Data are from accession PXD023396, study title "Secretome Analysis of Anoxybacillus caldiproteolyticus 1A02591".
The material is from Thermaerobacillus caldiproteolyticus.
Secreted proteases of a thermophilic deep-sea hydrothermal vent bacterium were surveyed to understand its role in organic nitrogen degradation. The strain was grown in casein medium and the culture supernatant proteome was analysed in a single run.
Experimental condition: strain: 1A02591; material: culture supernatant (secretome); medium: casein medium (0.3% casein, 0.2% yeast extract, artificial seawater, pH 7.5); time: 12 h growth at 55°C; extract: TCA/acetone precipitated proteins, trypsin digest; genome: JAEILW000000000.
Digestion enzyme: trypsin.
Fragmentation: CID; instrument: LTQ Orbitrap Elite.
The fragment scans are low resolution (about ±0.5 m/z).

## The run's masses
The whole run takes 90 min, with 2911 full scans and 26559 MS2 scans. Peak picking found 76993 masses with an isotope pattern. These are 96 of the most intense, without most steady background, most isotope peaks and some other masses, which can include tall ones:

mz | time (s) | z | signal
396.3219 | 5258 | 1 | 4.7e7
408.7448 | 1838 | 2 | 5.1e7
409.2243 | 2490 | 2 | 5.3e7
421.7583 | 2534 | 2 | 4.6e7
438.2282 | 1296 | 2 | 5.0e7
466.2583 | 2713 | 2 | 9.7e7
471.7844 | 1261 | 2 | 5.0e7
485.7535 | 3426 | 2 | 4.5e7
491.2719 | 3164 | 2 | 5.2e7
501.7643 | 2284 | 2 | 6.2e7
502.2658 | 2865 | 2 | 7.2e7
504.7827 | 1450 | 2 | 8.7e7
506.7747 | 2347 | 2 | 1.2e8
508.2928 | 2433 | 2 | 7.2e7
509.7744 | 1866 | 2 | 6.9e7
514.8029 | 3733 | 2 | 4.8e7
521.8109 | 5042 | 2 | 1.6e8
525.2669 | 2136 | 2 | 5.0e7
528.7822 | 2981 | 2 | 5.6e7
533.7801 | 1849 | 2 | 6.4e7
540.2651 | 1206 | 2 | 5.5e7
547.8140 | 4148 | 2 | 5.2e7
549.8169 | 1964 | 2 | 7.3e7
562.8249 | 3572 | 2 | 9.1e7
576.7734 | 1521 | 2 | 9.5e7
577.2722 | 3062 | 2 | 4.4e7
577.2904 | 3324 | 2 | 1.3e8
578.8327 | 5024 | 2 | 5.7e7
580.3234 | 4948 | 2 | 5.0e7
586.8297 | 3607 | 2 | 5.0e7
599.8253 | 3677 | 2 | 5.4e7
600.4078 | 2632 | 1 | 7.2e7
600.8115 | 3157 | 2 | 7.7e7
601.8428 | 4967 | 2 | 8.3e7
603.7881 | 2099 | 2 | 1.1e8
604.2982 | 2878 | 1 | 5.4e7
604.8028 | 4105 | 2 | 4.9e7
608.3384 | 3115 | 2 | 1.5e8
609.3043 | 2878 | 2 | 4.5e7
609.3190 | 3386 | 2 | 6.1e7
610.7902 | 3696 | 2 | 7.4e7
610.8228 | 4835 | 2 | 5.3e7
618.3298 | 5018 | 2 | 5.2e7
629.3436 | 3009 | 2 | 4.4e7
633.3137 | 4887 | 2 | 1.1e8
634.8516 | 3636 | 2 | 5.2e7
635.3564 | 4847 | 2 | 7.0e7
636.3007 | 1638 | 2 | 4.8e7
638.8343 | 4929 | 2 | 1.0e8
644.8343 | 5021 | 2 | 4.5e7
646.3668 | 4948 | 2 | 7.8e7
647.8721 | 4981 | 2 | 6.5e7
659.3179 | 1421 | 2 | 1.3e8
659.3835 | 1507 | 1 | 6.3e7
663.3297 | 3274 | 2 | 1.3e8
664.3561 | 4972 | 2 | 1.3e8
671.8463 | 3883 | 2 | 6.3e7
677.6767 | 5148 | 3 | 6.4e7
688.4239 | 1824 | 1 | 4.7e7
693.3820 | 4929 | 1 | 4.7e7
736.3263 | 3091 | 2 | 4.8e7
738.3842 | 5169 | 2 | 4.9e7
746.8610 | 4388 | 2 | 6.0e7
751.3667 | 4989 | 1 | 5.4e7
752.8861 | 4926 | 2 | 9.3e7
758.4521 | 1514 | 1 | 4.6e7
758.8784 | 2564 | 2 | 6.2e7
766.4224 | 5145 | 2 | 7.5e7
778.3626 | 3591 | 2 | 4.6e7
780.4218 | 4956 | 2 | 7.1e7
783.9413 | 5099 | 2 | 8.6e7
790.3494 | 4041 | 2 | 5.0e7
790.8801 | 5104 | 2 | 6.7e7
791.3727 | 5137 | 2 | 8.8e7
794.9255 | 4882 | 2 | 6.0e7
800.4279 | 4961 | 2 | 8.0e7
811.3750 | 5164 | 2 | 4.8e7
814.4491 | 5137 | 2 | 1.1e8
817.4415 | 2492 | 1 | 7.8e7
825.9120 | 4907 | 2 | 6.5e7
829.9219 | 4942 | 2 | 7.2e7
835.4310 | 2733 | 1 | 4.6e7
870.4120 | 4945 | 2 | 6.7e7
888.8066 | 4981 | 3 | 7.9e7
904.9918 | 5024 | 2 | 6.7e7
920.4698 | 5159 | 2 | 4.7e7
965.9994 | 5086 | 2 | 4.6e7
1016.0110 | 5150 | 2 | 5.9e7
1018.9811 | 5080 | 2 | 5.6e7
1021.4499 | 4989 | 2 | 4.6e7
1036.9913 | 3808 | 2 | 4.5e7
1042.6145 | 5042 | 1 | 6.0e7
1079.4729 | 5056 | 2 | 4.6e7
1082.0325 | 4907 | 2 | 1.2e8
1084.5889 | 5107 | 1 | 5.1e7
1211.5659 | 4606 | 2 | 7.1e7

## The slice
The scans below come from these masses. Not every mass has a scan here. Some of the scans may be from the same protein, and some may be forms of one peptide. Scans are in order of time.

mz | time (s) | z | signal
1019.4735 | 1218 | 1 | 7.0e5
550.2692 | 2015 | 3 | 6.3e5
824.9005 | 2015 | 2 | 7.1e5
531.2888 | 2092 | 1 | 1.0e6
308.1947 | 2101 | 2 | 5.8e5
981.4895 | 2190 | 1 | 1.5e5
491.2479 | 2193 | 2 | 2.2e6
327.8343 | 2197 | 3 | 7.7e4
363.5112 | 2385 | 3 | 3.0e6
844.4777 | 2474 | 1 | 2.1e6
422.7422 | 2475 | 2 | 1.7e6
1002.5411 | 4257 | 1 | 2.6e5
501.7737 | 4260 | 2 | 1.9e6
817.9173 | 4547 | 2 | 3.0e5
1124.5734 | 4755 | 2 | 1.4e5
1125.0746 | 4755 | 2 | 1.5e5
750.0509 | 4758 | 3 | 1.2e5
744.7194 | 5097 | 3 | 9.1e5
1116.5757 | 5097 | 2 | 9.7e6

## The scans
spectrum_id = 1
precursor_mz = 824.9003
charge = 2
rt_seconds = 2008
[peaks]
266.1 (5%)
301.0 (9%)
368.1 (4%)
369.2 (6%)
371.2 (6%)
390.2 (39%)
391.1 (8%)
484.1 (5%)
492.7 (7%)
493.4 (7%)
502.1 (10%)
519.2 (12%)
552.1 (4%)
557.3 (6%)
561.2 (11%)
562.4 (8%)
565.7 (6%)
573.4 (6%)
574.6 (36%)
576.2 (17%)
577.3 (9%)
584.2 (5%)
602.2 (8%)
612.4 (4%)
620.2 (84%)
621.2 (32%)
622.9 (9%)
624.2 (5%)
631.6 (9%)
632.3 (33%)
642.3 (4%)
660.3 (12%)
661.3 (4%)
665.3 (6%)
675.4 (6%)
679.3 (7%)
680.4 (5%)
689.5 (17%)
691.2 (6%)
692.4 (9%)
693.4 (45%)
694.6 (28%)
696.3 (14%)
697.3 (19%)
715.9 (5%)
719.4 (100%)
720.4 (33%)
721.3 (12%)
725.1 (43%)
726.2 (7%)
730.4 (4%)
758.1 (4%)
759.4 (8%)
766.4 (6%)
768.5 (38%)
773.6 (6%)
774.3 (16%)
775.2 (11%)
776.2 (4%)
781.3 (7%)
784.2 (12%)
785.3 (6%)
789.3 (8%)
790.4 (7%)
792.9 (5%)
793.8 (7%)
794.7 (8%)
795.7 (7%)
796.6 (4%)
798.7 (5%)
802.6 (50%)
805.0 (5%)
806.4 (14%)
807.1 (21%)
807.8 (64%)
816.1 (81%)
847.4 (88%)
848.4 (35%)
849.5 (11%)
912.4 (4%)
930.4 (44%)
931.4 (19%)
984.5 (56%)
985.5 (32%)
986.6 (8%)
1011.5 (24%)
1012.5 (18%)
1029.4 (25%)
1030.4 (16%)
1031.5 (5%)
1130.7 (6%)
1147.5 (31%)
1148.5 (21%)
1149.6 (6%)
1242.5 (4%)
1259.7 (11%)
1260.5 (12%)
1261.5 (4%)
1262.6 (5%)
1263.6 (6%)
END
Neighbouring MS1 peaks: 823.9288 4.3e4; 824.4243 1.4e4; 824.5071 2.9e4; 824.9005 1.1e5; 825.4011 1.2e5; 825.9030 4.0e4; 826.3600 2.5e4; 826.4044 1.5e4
Rank 1: LSADDYHKVTEGGTR [0.99]
Labelled peaks:
* 369.2 = b4-H2O
* 390.2 = y4
* 391.1 = y4 isotope
* 502.1 = b5
* 519.2 = y5
* 574.6 = y10²⁺
* 602.2 = y6-H2O
* 620.2 = y6
* 621.2 = y6 isotope
* 622.9 = y11-H2O²⁺
* 632.3 = y11²⁺
* 665.3 = b6
* 689.5 = y12²⁺
* 719.4 = y7
* 720.4 = y7 isotope
* 725.1 = y13²⁺
* 768.5 = y14²⁺
* 774.3 = a7
* 784.2 = b7-H2O
* 785.3 = b7-H2O isotope
* 816.1 = prec-H2O²⁺
* 847.4 = y8
* 848.4 = y8 isotope
* 912.4 = b8-H2O
* 930.4 = b8
* 931.4 = b8 isotope
* 984.5 = y9
* 985.5 = y9 isotope
* 1011.5 = b9-H2O
* 1012.5 = b9-H2O isotope
* 1029.4 = b9
* 1030.4 = b9 isotope
* 1147.5 = y10
* 1148.5 = y10 isotope
* 1242.5 = b11-NH3
* 1259.7 = b11
* 1262.6 = y11

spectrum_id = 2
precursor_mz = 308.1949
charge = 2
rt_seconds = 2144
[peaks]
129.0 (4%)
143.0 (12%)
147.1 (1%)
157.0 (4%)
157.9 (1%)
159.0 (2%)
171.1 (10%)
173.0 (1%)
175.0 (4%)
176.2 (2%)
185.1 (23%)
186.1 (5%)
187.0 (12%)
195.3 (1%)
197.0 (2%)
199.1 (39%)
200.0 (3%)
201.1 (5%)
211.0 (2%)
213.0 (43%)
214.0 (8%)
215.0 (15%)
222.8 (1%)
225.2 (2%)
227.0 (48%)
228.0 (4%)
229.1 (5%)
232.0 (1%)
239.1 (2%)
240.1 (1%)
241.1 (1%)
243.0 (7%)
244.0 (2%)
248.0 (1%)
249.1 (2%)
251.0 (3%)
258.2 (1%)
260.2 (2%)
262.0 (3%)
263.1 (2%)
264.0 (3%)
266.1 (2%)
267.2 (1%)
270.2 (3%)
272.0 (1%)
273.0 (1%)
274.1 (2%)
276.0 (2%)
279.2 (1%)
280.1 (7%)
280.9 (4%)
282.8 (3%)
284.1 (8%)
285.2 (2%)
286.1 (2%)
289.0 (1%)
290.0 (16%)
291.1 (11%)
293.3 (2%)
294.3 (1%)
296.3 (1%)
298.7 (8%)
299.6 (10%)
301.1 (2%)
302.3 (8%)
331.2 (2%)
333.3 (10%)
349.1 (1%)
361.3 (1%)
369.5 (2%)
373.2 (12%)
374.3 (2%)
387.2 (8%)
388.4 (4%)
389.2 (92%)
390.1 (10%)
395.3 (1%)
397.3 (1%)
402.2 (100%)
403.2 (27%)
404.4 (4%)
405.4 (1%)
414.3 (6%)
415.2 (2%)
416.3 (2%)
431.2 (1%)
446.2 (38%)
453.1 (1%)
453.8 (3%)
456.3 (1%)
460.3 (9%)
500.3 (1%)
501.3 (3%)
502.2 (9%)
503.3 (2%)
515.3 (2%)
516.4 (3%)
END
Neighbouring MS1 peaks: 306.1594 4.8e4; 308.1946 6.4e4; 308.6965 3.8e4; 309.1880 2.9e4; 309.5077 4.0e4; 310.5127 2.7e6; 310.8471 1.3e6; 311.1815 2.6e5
Rank 1: no confident match

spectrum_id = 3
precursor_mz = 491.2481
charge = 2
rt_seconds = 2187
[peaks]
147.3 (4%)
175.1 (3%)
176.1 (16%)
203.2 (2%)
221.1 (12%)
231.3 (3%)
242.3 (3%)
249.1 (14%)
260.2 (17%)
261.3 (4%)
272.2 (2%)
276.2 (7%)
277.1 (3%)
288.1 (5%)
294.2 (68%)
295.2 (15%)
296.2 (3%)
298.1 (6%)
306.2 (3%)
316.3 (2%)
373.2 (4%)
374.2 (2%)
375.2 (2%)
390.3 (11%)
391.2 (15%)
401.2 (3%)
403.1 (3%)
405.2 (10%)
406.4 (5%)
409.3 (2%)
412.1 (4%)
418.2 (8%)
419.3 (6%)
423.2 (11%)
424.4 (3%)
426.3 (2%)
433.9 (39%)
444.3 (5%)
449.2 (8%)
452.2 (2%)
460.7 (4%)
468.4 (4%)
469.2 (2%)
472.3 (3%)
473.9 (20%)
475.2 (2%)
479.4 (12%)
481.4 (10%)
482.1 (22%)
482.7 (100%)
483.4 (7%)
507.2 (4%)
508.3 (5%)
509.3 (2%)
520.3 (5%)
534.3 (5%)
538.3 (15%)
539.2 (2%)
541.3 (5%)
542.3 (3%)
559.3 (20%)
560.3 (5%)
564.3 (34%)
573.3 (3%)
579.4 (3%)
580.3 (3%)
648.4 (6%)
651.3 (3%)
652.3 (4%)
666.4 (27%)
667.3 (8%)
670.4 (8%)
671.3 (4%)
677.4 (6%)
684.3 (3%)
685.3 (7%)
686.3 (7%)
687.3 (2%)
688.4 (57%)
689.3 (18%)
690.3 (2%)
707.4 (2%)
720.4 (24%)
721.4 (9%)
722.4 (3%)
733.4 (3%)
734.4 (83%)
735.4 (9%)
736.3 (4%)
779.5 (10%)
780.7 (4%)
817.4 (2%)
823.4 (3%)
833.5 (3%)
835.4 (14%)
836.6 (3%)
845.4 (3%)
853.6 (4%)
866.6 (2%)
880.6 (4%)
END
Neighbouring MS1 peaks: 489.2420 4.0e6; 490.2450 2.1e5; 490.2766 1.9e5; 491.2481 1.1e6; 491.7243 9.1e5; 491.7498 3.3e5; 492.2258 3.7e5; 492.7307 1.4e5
Rank 1: DSIKDEFK [0.99]
Labelled peaks:
* 175.1 = a2
* 276.2 = y2-H2O
* 288.1 = a3
* 294.2 = y2
* 298.1 = b3-H2O
* 390.3 = y6²⁺
* 405.2 = y3-H2O
* 418.2 = b7²⁺
* 423.2 = y3
* 424.4 = y3 isotope
* 426.3 = b4-H2O
* 433.9 = y7²⁺
* 444.3 = b4
* 482.7 = prec-H2O²⁺
* 520.3 = y4-H2O
* 538.3 = y4
* 539.2 = y4 isotope
* 541.3 = b5-H2O
* 559.3 = b5
* 560.3 = b5 isotope
* 648.4 = y5-H2O
* 666.4 = y5
* 667.3 = y5 isotope
* 670.4 = b6-H2O
* 688.4 = b6
* 689.3 = b6 isotope
* 779.5 = y6
* 780.7 = y6 isotope
* 817.4 = b7-H2O
* 835.4 = b7

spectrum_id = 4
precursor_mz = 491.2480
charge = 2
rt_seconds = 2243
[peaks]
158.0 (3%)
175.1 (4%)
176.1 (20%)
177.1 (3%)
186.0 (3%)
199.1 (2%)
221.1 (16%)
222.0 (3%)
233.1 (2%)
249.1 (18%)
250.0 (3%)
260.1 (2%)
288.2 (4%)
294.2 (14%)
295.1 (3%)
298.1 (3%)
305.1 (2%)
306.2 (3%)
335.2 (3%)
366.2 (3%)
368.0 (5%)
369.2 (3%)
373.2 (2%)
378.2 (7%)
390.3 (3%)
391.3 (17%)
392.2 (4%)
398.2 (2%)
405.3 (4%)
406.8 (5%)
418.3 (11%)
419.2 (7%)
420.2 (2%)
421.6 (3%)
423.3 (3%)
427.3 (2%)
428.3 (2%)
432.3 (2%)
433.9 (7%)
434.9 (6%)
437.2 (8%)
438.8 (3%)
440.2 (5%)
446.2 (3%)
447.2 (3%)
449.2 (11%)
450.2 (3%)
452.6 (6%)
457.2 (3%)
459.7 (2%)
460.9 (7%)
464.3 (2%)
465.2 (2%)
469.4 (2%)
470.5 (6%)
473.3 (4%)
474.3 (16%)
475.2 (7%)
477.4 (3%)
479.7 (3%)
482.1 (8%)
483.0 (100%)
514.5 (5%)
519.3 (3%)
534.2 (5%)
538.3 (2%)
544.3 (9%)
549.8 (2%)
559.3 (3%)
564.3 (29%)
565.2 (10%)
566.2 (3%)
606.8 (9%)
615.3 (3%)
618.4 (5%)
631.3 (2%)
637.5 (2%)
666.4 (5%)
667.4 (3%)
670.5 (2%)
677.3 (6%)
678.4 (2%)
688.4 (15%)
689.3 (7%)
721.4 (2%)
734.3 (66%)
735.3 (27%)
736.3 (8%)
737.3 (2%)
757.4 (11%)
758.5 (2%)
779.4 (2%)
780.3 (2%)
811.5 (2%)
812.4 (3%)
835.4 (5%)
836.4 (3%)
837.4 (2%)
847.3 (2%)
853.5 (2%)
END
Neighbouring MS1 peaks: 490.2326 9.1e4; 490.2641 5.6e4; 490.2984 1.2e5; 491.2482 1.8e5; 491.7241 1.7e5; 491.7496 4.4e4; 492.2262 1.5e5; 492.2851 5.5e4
Same precursor as scan 3. The peaks in common include that scan's b5, b6, b7, b7²⁺, y2, y3, y5 and y6.
Rank 1: DSIKDEFK [0.99]
Labelled peaks:
* 175.1 = a2
* 288.2 = a3
* 294.2 = y2
* 298.1 = b3-H2O
* 418.3 = b7²⁺
* 423.3 = y3
* 559.3 = b5
* 666.4 = y5
* 667.4 = y5 isotope
* 688.4 = b6
* 689.3 = b6 isotope
* 779.4 = y6
* 835.4 = b7
* 836.4 = b7 isotope

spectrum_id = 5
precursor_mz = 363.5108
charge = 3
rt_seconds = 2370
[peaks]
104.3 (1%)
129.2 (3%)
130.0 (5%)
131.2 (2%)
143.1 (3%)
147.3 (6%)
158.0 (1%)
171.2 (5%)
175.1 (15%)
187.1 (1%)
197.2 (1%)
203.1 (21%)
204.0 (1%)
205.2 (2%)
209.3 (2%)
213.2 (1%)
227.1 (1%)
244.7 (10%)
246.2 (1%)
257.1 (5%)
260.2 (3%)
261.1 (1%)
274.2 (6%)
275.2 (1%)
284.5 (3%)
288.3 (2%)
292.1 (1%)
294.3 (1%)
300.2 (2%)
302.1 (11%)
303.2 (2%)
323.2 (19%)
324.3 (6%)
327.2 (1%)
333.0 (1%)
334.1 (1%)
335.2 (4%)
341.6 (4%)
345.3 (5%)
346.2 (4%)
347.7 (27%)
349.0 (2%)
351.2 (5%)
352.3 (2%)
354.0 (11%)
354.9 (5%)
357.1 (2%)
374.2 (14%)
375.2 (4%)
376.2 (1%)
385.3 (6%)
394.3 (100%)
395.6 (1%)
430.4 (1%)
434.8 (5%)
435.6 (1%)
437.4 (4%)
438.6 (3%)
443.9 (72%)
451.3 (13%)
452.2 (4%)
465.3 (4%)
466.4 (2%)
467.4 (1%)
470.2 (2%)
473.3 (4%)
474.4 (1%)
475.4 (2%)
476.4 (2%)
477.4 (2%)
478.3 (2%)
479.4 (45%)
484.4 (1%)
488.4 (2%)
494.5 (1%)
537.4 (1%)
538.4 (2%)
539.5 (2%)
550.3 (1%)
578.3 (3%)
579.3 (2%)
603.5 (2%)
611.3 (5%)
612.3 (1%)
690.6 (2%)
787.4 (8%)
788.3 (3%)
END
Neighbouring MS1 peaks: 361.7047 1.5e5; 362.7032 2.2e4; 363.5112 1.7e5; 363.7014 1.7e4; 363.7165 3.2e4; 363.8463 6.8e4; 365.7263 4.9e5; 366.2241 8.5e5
Rank 1: unassigned

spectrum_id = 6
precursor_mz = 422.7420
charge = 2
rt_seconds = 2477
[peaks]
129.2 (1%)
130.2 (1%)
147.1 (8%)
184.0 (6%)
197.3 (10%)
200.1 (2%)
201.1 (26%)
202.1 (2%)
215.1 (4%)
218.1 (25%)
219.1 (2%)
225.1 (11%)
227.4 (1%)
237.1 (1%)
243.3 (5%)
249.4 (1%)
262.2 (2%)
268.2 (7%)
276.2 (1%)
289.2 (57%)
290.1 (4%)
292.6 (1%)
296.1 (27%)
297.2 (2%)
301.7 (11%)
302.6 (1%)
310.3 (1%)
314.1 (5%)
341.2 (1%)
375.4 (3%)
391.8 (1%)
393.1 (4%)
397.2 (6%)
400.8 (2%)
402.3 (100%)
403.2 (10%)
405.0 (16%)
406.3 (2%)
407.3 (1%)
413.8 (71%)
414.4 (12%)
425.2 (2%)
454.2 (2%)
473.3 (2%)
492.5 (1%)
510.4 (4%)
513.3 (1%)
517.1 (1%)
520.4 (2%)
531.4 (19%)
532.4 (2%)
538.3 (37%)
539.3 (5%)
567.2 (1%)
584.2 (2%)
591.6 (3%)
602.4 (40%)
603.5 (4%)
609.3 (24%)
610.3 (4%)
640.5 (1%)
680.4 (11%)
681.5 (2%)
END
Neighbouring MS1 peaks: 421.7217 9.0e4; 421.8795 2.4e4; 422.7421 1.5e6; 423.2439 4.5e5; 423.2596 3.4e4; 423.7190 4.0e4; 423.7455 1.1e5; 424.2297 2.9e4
Rank 1: EIAELAAK [0.95]
Labelled peaks:
* 147.1 = y1
* 201.1 = y2-NH3
* 215.1 = a2
* 218.1 = y2
* 225.1 = b2-H2O
* 289.2 = y3
* 296.1 = b3-H2O
* 301.7 = y6²⁺
* 314.1 = b3
* 402.3 = y4
* 403.2 = y4 isotope
* 413.8 = prec-H2O²⁺
* 531.4 = y5
* 532.4 = y5 isotope
* 538.3 = b5-H2O
* 602.4 = y6
* 603.5 = y6 isotope
* 609.3 = b6-H2O
* 680.4 = b7-H2O
* 681.5 = b7-H2O isotope

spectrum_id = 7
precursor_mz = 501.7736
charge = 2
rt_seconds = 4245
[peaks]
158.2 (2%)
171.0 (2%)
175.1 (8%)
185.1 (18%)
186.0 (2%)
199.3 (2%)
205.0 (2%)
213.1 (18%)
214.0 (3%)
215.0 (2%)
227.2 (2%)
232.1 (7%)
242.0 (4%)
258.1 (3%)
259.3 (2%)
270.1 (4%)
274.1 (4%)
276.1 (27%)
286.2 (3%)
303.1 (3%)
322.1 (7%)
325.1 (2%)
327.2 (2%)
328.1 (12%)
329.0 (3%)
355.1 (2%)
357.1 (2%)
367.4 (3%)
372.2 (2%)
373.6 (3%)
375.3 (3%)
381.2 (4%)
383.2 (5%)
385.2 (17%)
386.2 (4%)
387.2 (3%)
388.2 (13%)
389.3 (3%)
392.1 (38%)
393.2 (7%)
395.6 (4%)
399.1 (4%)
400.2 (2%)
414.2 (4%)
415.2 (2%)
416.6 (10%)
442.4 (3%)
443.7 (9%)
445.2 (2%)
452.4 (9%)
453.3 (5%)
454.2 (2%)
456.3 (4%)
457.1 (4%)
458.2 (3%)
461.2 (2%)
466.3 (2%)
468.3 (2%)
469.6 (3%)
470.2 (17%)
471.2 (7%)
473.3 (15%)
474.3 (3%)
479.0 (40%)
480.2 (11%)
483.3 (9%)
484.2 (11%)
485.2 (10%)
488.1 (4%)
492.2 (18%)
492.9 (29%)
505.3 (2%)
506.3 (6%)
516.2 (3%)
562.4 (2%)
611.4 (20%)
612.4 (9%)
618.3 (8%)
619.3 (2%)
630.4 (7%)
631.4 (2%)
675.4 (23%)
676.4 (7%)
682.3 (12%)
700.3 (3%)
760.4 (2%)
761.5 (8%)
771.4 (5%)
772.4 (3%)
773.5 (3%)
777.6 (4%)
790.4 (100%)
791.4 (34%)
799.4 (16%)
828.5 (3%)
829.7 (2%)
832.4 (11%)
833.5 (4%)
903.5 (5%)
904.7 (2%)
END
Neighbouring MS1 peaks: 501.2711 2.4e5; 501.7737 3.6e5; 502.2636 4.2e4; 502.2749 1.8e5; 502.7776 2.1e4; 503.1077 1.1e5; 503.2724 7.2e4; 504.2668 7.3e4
Rank 1: VLDGLIC[Carbamidomethyl]GR [0.99]
Labelled peaks:
* 175.1 = y1
* 185.1 = a2
* 213.1 = b2
* 232.1 = y2
* 328.1 = b3
* 385.2 = b4
* 386.2 = b4 isotope
* 392.1 = y3
* 393.2 = y3 isotope
* 452.4 = y8²⁺
* 470.2 = a5
* 480.2 = b5-H2O
* 492.9 = prec-H2O²⁺
* 505.3 = y4
* 611.4 = b6
* 612.4 = b6 isotope
* 618.3 = y5
* 619.3 = y5 isotope
* 675.4 = y6
* 676.4 = y6 isotope
* 771.4 = b7
* 790.4 = y7
* 791.4 = y7 isotope
* 828.5 = b8
* 903.5 = y8
* 904.7 = y8 isotope

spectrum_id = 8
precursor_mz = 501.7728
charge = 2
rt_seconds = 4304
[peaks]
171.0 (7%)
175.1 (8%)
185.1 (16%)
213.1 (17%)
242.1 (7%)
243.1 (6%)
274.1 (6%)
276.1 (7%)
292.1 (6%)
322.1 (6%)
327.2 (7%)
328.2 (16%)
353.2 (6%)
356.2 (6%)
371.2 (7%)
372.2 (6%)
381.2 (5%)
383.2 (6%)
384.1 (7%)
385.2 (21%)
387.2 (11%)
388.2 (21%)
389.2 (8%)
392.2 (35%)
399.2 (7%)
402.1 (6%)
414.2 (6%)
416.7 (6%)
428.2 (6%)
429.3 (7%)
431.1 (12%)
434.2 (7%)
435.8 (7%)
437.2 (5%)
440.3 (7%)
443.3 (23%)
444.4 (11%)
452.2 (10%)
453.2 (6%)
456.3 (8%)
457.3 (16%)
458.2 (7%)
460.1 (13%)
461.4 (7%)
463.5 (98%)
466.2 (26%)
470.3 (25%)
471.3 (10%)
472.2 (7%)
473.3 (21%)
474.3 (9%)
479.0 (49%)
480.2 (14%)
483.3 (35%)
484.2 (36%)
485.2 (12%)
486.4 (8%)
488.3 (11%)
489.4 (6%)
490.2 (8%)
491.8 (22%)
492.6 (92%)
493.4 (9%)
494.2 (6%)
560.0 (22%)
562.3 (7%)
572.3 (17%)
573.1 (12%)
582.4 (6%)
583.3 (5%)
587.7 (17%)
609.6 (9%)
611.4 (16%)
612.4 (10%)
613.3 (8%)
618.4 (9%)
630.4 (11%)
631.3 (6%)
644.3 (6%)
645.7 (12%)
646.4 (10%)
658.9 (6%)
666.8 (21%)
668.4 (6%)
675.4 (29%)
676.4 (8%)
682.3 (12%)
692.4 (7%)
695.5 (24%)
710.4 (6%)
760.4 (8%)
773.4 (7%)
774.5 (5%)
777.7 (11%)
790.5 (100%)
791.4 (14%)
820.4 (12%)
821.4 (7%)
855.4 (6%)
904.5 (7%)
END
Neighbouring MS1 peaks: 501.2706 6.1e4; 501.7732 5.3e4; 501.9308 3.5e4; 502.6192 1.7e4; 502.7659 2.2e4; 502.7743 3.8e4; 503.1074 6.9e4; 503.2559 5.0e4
Same precursor as scan 7. The peaks in common include that scan's b4, b6, y1, y3, y5, y6, y7 and y8²⁺.
Rank 1: VLDGLIC[Carbamidomethyl]GR [0.99]
Labelled peaks:
* 175.1 = y1
* 185.1 = a2
* 213.1 = b2
* 328.2 = b3
* 385.2 = b4
* 392.2 = y3
* 452.2 = y8²⁺
* 470.3 = a5
* 488.3 = y4-NH3
* 492.6 = prec-H2O²⁺
* 611.4 = b6
* 618.4 = y5
* 675.4 = y6
* 676.4 = y6 isotope
* 773.4 = y7-NH3
* 790.5 = y7
* 791.4 = y7 isotope

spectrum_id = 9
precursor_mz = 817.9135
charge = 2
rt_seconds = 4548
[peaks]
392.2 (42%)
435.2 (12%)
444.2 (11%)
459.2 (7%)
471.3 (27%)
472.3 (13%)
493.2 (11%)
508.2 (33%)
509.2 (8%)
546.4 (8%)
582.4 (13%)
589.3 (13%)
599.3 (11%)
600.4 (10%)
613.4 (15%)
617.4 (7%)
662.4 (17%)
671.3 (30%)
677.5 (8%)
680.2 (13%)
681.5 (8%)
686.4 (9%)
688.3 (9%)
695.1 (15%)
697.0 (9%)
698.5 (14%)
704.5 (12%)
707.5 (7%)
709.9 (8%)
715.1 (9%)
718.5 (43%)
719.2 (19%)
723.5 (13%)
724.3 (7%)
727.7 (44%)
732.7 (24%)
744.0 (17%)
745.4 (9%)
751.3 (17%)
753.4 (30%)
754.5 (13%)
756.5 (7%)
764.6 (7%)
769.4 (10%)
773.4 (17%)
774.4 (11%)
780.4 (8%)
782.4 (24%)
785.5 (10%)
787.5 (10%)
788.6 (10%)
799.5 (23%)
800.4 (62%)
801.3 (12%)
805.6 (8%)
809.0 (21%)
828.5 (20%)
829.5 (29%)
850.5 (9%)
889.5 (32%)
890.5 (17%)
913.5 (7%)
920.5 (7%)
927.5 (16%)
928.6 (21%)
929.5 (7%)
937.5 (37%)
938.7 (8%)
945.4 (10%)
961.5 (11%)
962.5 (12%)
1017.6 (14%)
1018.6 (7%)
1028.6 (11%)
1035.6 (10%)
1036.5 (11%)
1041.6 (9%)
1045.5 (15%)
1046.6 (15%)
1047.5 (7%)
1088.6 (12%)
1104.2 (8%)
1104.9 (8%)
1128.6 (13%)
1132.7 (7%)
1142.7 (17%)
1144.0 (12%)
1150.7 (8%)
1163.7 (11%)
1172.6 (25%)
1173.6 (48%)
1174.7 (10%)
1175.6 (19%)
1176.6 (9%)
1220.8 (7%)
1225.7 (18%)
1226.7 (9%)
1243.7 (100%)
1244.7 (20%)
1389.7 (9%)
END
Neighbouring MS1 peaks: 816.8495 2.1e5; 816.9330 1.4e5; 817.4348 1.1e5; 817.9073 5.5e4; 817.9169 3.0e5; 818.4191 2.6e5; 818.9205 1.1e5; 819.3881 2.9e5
Rank 1: EILENVSKDNTPIY [0.99]
Labelled peaks:
* 392.2 = y3
* 493.2 = y4
* 582.4 = b5-NH3
* 589.3 = y5-H2O
* 599.3 = b5
* 681.5 = b6-NH3
* 697.0 = y12²⁺
* 698.5 = b6
* 727.7 = b13²⁺
* 753.4 = y13²⁺
* 785.5 = b7
* 809.0 = prec-H2O²⁺
* 850.5 = y7
* 913.5 = b8
* 920.5 = y8-NH3
* 937.5 = y8
* 938.7 = y8 isotope
* 1028.6 = b9
* 1036.5 = y9
* 1132.7 = y10-H2O
* 1142.7 = b10
* 1150.7 = y10
* 1225.7 = b11-H2O
* 1226.7 = b11-H2O isotope
* 1243.7 = b11
* 1244.7 = b11 isotope

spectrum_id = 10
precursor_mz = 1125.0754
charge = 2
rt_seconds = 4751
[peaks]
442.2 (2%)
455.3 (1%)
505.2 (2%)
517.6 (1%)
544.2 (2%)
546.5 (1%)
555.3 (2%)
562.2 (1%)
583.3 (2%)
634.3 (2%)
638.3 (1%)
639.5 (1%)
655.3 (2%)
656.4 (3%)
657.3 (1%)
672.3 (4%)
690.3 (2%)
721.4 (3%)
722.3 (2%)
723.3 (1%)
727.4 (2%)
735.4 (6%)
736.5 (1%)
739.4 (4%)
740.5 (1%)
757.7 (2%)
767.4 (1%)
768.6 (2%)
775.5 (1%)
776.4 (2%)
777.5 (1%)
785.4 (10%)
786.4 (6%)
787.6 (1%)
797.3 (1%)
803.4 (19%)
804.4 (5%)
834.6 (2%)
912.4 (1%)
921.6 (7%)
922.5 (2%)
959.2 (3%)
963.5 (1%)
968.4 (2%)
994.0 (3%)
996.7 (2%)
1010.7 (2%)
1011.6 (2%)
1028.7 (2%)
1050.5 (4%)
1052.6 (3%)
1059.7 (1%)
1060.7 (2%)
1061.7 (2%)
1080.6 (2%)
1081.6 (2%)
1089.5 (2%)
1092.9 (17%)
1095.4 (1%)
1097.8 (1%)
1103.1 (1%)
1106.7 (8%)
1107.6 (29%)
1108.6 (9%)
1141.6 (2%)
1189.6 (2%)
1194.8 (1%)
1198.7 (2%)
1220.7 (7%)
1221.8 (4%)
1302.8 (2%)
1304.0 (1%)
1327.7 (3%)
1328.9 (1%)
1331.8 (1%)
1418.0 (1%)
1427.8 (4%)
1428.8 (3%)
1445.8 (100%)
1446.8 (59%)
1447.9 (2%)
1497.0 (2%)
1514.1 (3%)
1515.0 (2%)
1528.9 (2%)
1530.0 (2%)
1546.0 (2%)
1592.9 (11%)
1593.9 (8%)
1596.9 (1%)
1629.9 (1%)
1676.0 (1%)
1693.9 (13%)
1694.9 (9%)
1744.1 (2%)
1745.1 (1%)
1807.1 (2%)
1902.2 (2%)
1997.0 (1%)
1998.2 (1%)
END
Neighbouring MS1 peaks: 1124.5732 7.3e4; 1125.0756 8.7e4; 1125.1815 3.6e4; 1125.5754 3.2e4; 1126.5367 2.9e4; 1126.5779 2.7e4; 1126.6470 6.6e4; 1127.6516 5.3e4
Rank 1: AIEQITM[Oxidation]PQLGESVTEGTISK selected as M+1 [0.99]
Labelled peaks:
* 555.3 = b5
* 634.3 = y6
* 656.4 = b6
* 657.3 = b6 isotope
* 735.4 = y7
* 736.5 = y7 isotope
* 785.4 = b7-H2O
* 803.4 = b7
* 804.4 = b7 isotope
* 921.6 = y9
* 922.5 = y9 isotope
* 959.2 = y18-H2O²⁺
* 1010.7 = b9-H2O
* 1050.5 = y10
* 1107.6 = y11
* 1108.6 = y11 isotope
* 1141.6 = b10
* 1220.7 = y12
* 1221.8 = y12 isotope
* 1327.7 = b12
* 1328.9 = b12 isotope
* 1427.8 = y14-H2O
* 1445.8 = y14
* 1446.8 = y14 isotope
* 1592.9 = y15
* 1593.9 = y15 isotope
* 1693.9 = y16
* 1694.9 = y16 isotope
* 1744.1 = b16
* 1745.1 = b16 isotope
* 1807.1 = y17

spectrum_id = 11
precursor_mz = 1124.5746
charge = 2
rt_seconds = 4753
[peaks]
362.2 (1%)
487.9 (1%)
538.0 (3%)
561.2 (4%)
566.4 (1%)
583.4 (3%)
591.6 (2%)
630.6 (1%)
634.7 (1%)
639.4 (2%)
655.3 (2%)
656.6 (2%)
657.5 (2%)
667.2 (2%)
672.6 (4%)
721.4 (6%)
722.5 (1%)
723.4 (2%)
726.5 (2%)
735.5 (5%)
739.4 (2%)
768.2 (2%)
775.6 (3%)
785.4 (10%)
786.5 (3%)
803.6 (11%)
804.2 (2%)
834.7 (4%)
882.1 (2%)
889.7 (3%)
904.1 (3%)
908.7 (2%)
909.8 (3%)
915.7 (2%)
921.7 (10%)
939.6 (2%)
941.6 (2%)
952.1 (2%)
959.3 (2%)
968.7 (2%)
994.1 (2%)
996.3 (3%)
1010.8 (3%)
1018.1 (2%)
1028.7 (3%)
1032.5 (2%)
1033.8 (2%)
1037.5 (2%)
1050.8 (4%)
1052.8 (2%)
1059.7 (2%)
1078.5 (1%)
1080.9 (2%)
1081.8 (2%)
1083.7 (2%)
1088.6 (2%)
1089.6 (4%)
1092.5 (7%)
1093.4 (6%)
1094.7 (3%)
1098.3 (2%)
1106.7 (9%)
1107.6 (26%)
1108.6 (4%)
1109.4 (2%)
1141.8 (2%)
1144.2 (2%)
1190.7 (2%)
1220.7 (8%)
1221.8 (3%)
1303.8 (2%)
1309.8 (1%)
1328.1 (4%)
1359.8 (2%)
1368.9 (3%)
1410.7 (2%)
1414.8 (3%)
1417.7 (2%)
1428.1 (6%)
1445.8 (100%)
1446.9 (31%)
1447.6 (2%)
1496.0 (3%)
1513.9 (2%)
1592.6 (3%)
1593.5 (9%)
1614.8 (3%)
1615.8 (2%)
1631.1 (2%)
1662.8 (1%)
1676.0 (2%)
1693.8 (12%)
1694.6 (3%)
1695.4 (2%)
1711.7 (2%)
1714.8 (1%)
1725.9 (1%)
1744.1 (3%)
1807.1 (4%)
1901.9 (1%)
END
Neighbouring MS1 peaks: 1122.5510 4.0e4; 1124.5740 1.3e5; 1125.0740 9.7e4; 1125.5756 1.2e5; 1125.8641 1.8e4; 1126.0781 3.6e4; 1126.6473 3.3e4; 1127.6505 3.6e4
Rank 1: AIEQITM[Oxidation]PQLGESVTEGTISK [0.99]
Labelled peaks:
* 656.6 = b6
* 735.5 = y7
* 775.6 = a7
* 785.4 = b7-H2O
* 803.6 = b7
* 834.7 = y8
* 904.1 = y17²⁺
* 921.7 = y9
* 1010.8 = b9-H2O
* 1028.7 = b9
* 1033.8 = y10-NH3
* 1050.8 = y10
* 1107.6 = y11
* 1108.6 = y11 isotope
* 1141.8 = b10
* 1220.7 = y12
* 1221.8 = y12 isotope
* 1414.8 = b13
* 1445.8 = y14
* 1446.9 = y14 isotope
* 1496.0 = b14-H2O
* 1614.8 = b15
* 1615.8 = b15 isotope
* 1693.8 = y16
* 1694.6 = y16 isotope
* 1744.1 = b16
* 1807.1 = y17

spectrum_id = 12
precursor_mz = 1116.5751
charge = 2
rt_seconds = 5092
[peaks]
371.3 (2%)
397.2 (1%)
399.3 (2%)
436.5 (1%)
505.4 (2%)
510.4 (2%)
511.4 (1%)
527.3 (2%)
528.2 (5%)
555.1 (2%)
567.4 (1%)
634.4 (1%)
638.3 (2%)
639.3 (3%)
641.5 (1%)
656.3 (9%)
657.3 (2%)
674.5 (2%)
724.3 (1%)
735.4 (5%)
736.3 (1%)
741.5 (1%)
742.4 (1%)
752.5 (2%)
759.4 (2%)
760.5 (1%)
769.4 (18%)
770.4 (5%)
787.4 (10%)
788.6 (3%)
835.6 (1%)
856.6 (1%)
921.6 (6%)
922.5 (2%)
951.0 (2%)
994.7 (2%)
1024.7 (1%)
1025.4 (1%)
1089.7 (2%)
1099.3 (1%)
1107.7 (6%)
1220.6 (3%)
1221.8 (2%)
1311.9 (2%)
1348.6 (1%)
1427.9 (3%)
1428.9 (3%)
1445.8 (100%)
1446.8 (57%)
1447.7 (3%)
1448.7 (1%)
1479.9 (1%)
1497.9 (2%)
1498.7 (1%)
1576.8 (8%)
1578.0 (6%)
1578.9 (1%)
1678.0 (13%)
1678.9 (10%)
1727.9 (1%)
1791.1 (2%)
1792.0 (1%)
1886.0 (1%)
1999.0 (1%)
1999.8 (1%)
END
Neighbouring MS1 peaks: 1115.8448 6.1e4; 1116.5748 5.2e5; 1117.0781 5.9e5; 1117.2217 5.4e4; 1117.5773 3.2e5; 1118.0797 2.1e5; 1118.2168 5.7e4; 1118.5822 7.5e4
Against scan 11, this peptide measures about 16.00 Da lighter. Shared peaks include that scan's b6, y7, y9, y12 and y14. Moved by the same mass: scan 11's b7 to 787.4, y16 to 1678.0, y17 to 1791.1.
Rank 1: AIEQITMPQLGESVTEGTISK [0.99]
Labelled peaks:
* 555.1 = b5
* 638.3 = b6-H2O
* 639.3 = b6-NH3
* 656.3 = b6
* 657.3 = b6 isotope
* 735.4 = y7
* 736.3 = y7 isotope
* 759.4 = a7
* 769.4 = b7-H2O
* 787.4 = b7
* 921.6 = y9
* 922.5 = y9 isotope
* 1089.7 = y11-H2O
* 1220.6 = y12
* 1221.8 = y12 isotope
* 1427.9 = y14-H2O
* 1428.9 = y14-H2O isotope
* 1445.8 = y14
* 1446.8 = y14 isotope
* 1576.8 = y15
* 1678.0 = y16
* 1678.9 = y16 isotope
* 1791.1 = y17
* 1792.0 = y17 isotope

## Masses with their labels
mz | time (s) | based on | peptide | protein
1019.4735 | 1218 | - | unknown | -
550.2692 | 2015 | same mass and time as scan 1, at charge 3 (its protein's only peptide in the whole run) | LSADDYHKVTEGGTR | Cytosolic protein (A0A7W0BZ10) (rests on one peptide)
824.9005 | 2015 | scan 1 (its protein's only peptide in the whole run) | LSADDYHKVTEGGTR | Cytosolic protein (A0A7W0BZ10) (rests on one peptide)
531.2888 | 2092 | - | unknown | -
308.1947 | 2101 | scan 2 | unknown | -
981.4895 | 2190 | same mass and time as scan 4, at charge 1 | DSIKDEFK | Dihydrolipoamide acetyltransferase component of pyruvate dehydrogenase complex (A0A7W0BWX4)
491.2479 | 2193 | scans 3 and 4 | DSIKDEFK | Dihydrolipoamide acetyltransferase component of pyruvate dehydrogenase complex (A0A7W0BWX4)
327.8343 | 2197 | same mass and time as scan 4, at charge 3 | DSIKDEFK | Dihydrolipoamide acetyltransferase component of pyruvate dehydrogenase complex (A0A7W0BWX4)
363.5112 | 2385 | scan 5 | unknown | -
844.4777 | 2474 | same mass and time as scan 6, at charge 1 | EIAELAAK | Dihydrolipoamide acetyltransferase component of pyruvate dehydrogenase complex (A0A7W0BWX4)
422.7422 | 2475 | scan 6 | EIAELAAK | Dihydrolipoamide acetyltransferase component of pyruvate dehydrogenase complex (A0A7W0BWX4)
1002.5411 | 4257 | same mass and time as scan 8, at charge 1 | VLDGLIC[Carbamidomethyl]GR | Dihydrolipoamide acetyltransferase component of pyruvate dehydrogenase complex (A0A7W0BWX4)
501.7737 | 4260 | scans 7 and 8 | VLDGLIC[Carbamidomethyl]GR | Dihydrolipoamide acetyltransferase component of pyruvate dehydrogenase complex (A0A7W0BWX4)
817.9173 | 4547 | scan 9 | EILENVSKDNTPIY | Dihydrolipoamide acetyltransferase component of pyruvate dehydrogenase complex (A0A7W0BWX4)
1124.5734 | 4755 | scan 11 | AIEQITM[Oxidation]PQLGESVTEGTISK | Dihydrolipoamide acetyltransferase component of pyruvate dehydrogenase complex (A0A7W0BWX4)
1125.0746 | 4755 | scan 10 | AIEQITM[Oxidation]PQLGESVTEGTISK selected as M+1 | Dihydrolipoamide acetyltransferase component of pyruvate dehydrogenase complex (A0A7W0BWX4)
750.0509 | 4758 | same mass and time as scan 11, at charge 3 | AIEQITM[Oxidation]PQLGESVTEGTISK | Dihydrolipoamide acetyltransferase component of pyruvate dehydrogenase complex (A0A7W0BWX4)
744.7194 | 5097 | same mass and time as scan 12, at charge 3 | AIEQITMPQLGESVTEGTISK | Dihydrolipoamide acetyltransferase component of pyruvate dehydrogenase complex (A0A7W0BWX4)
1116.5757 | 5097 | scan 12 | AIEQITMPQLGESVTEGTISK | Dihydrolipoamide acetyltransferase component of pyruvate dehydrogenase complex (A0A7W0BWX4)

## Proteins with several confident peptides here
- Scans 3, 4, 6, 7, 8, 9, 10, 11 and 12: 5 peptides of Dihydrolipoamide acetyltransferase component of pyruvate dehydrogenase complex (HNR31_000135, A0A7W0BWX4, Thermaerobacillus caldiproteolyticus). These scans cover residues 2-22, 250-257, 330-337, 410-418 and 425-438 of its 438 residues.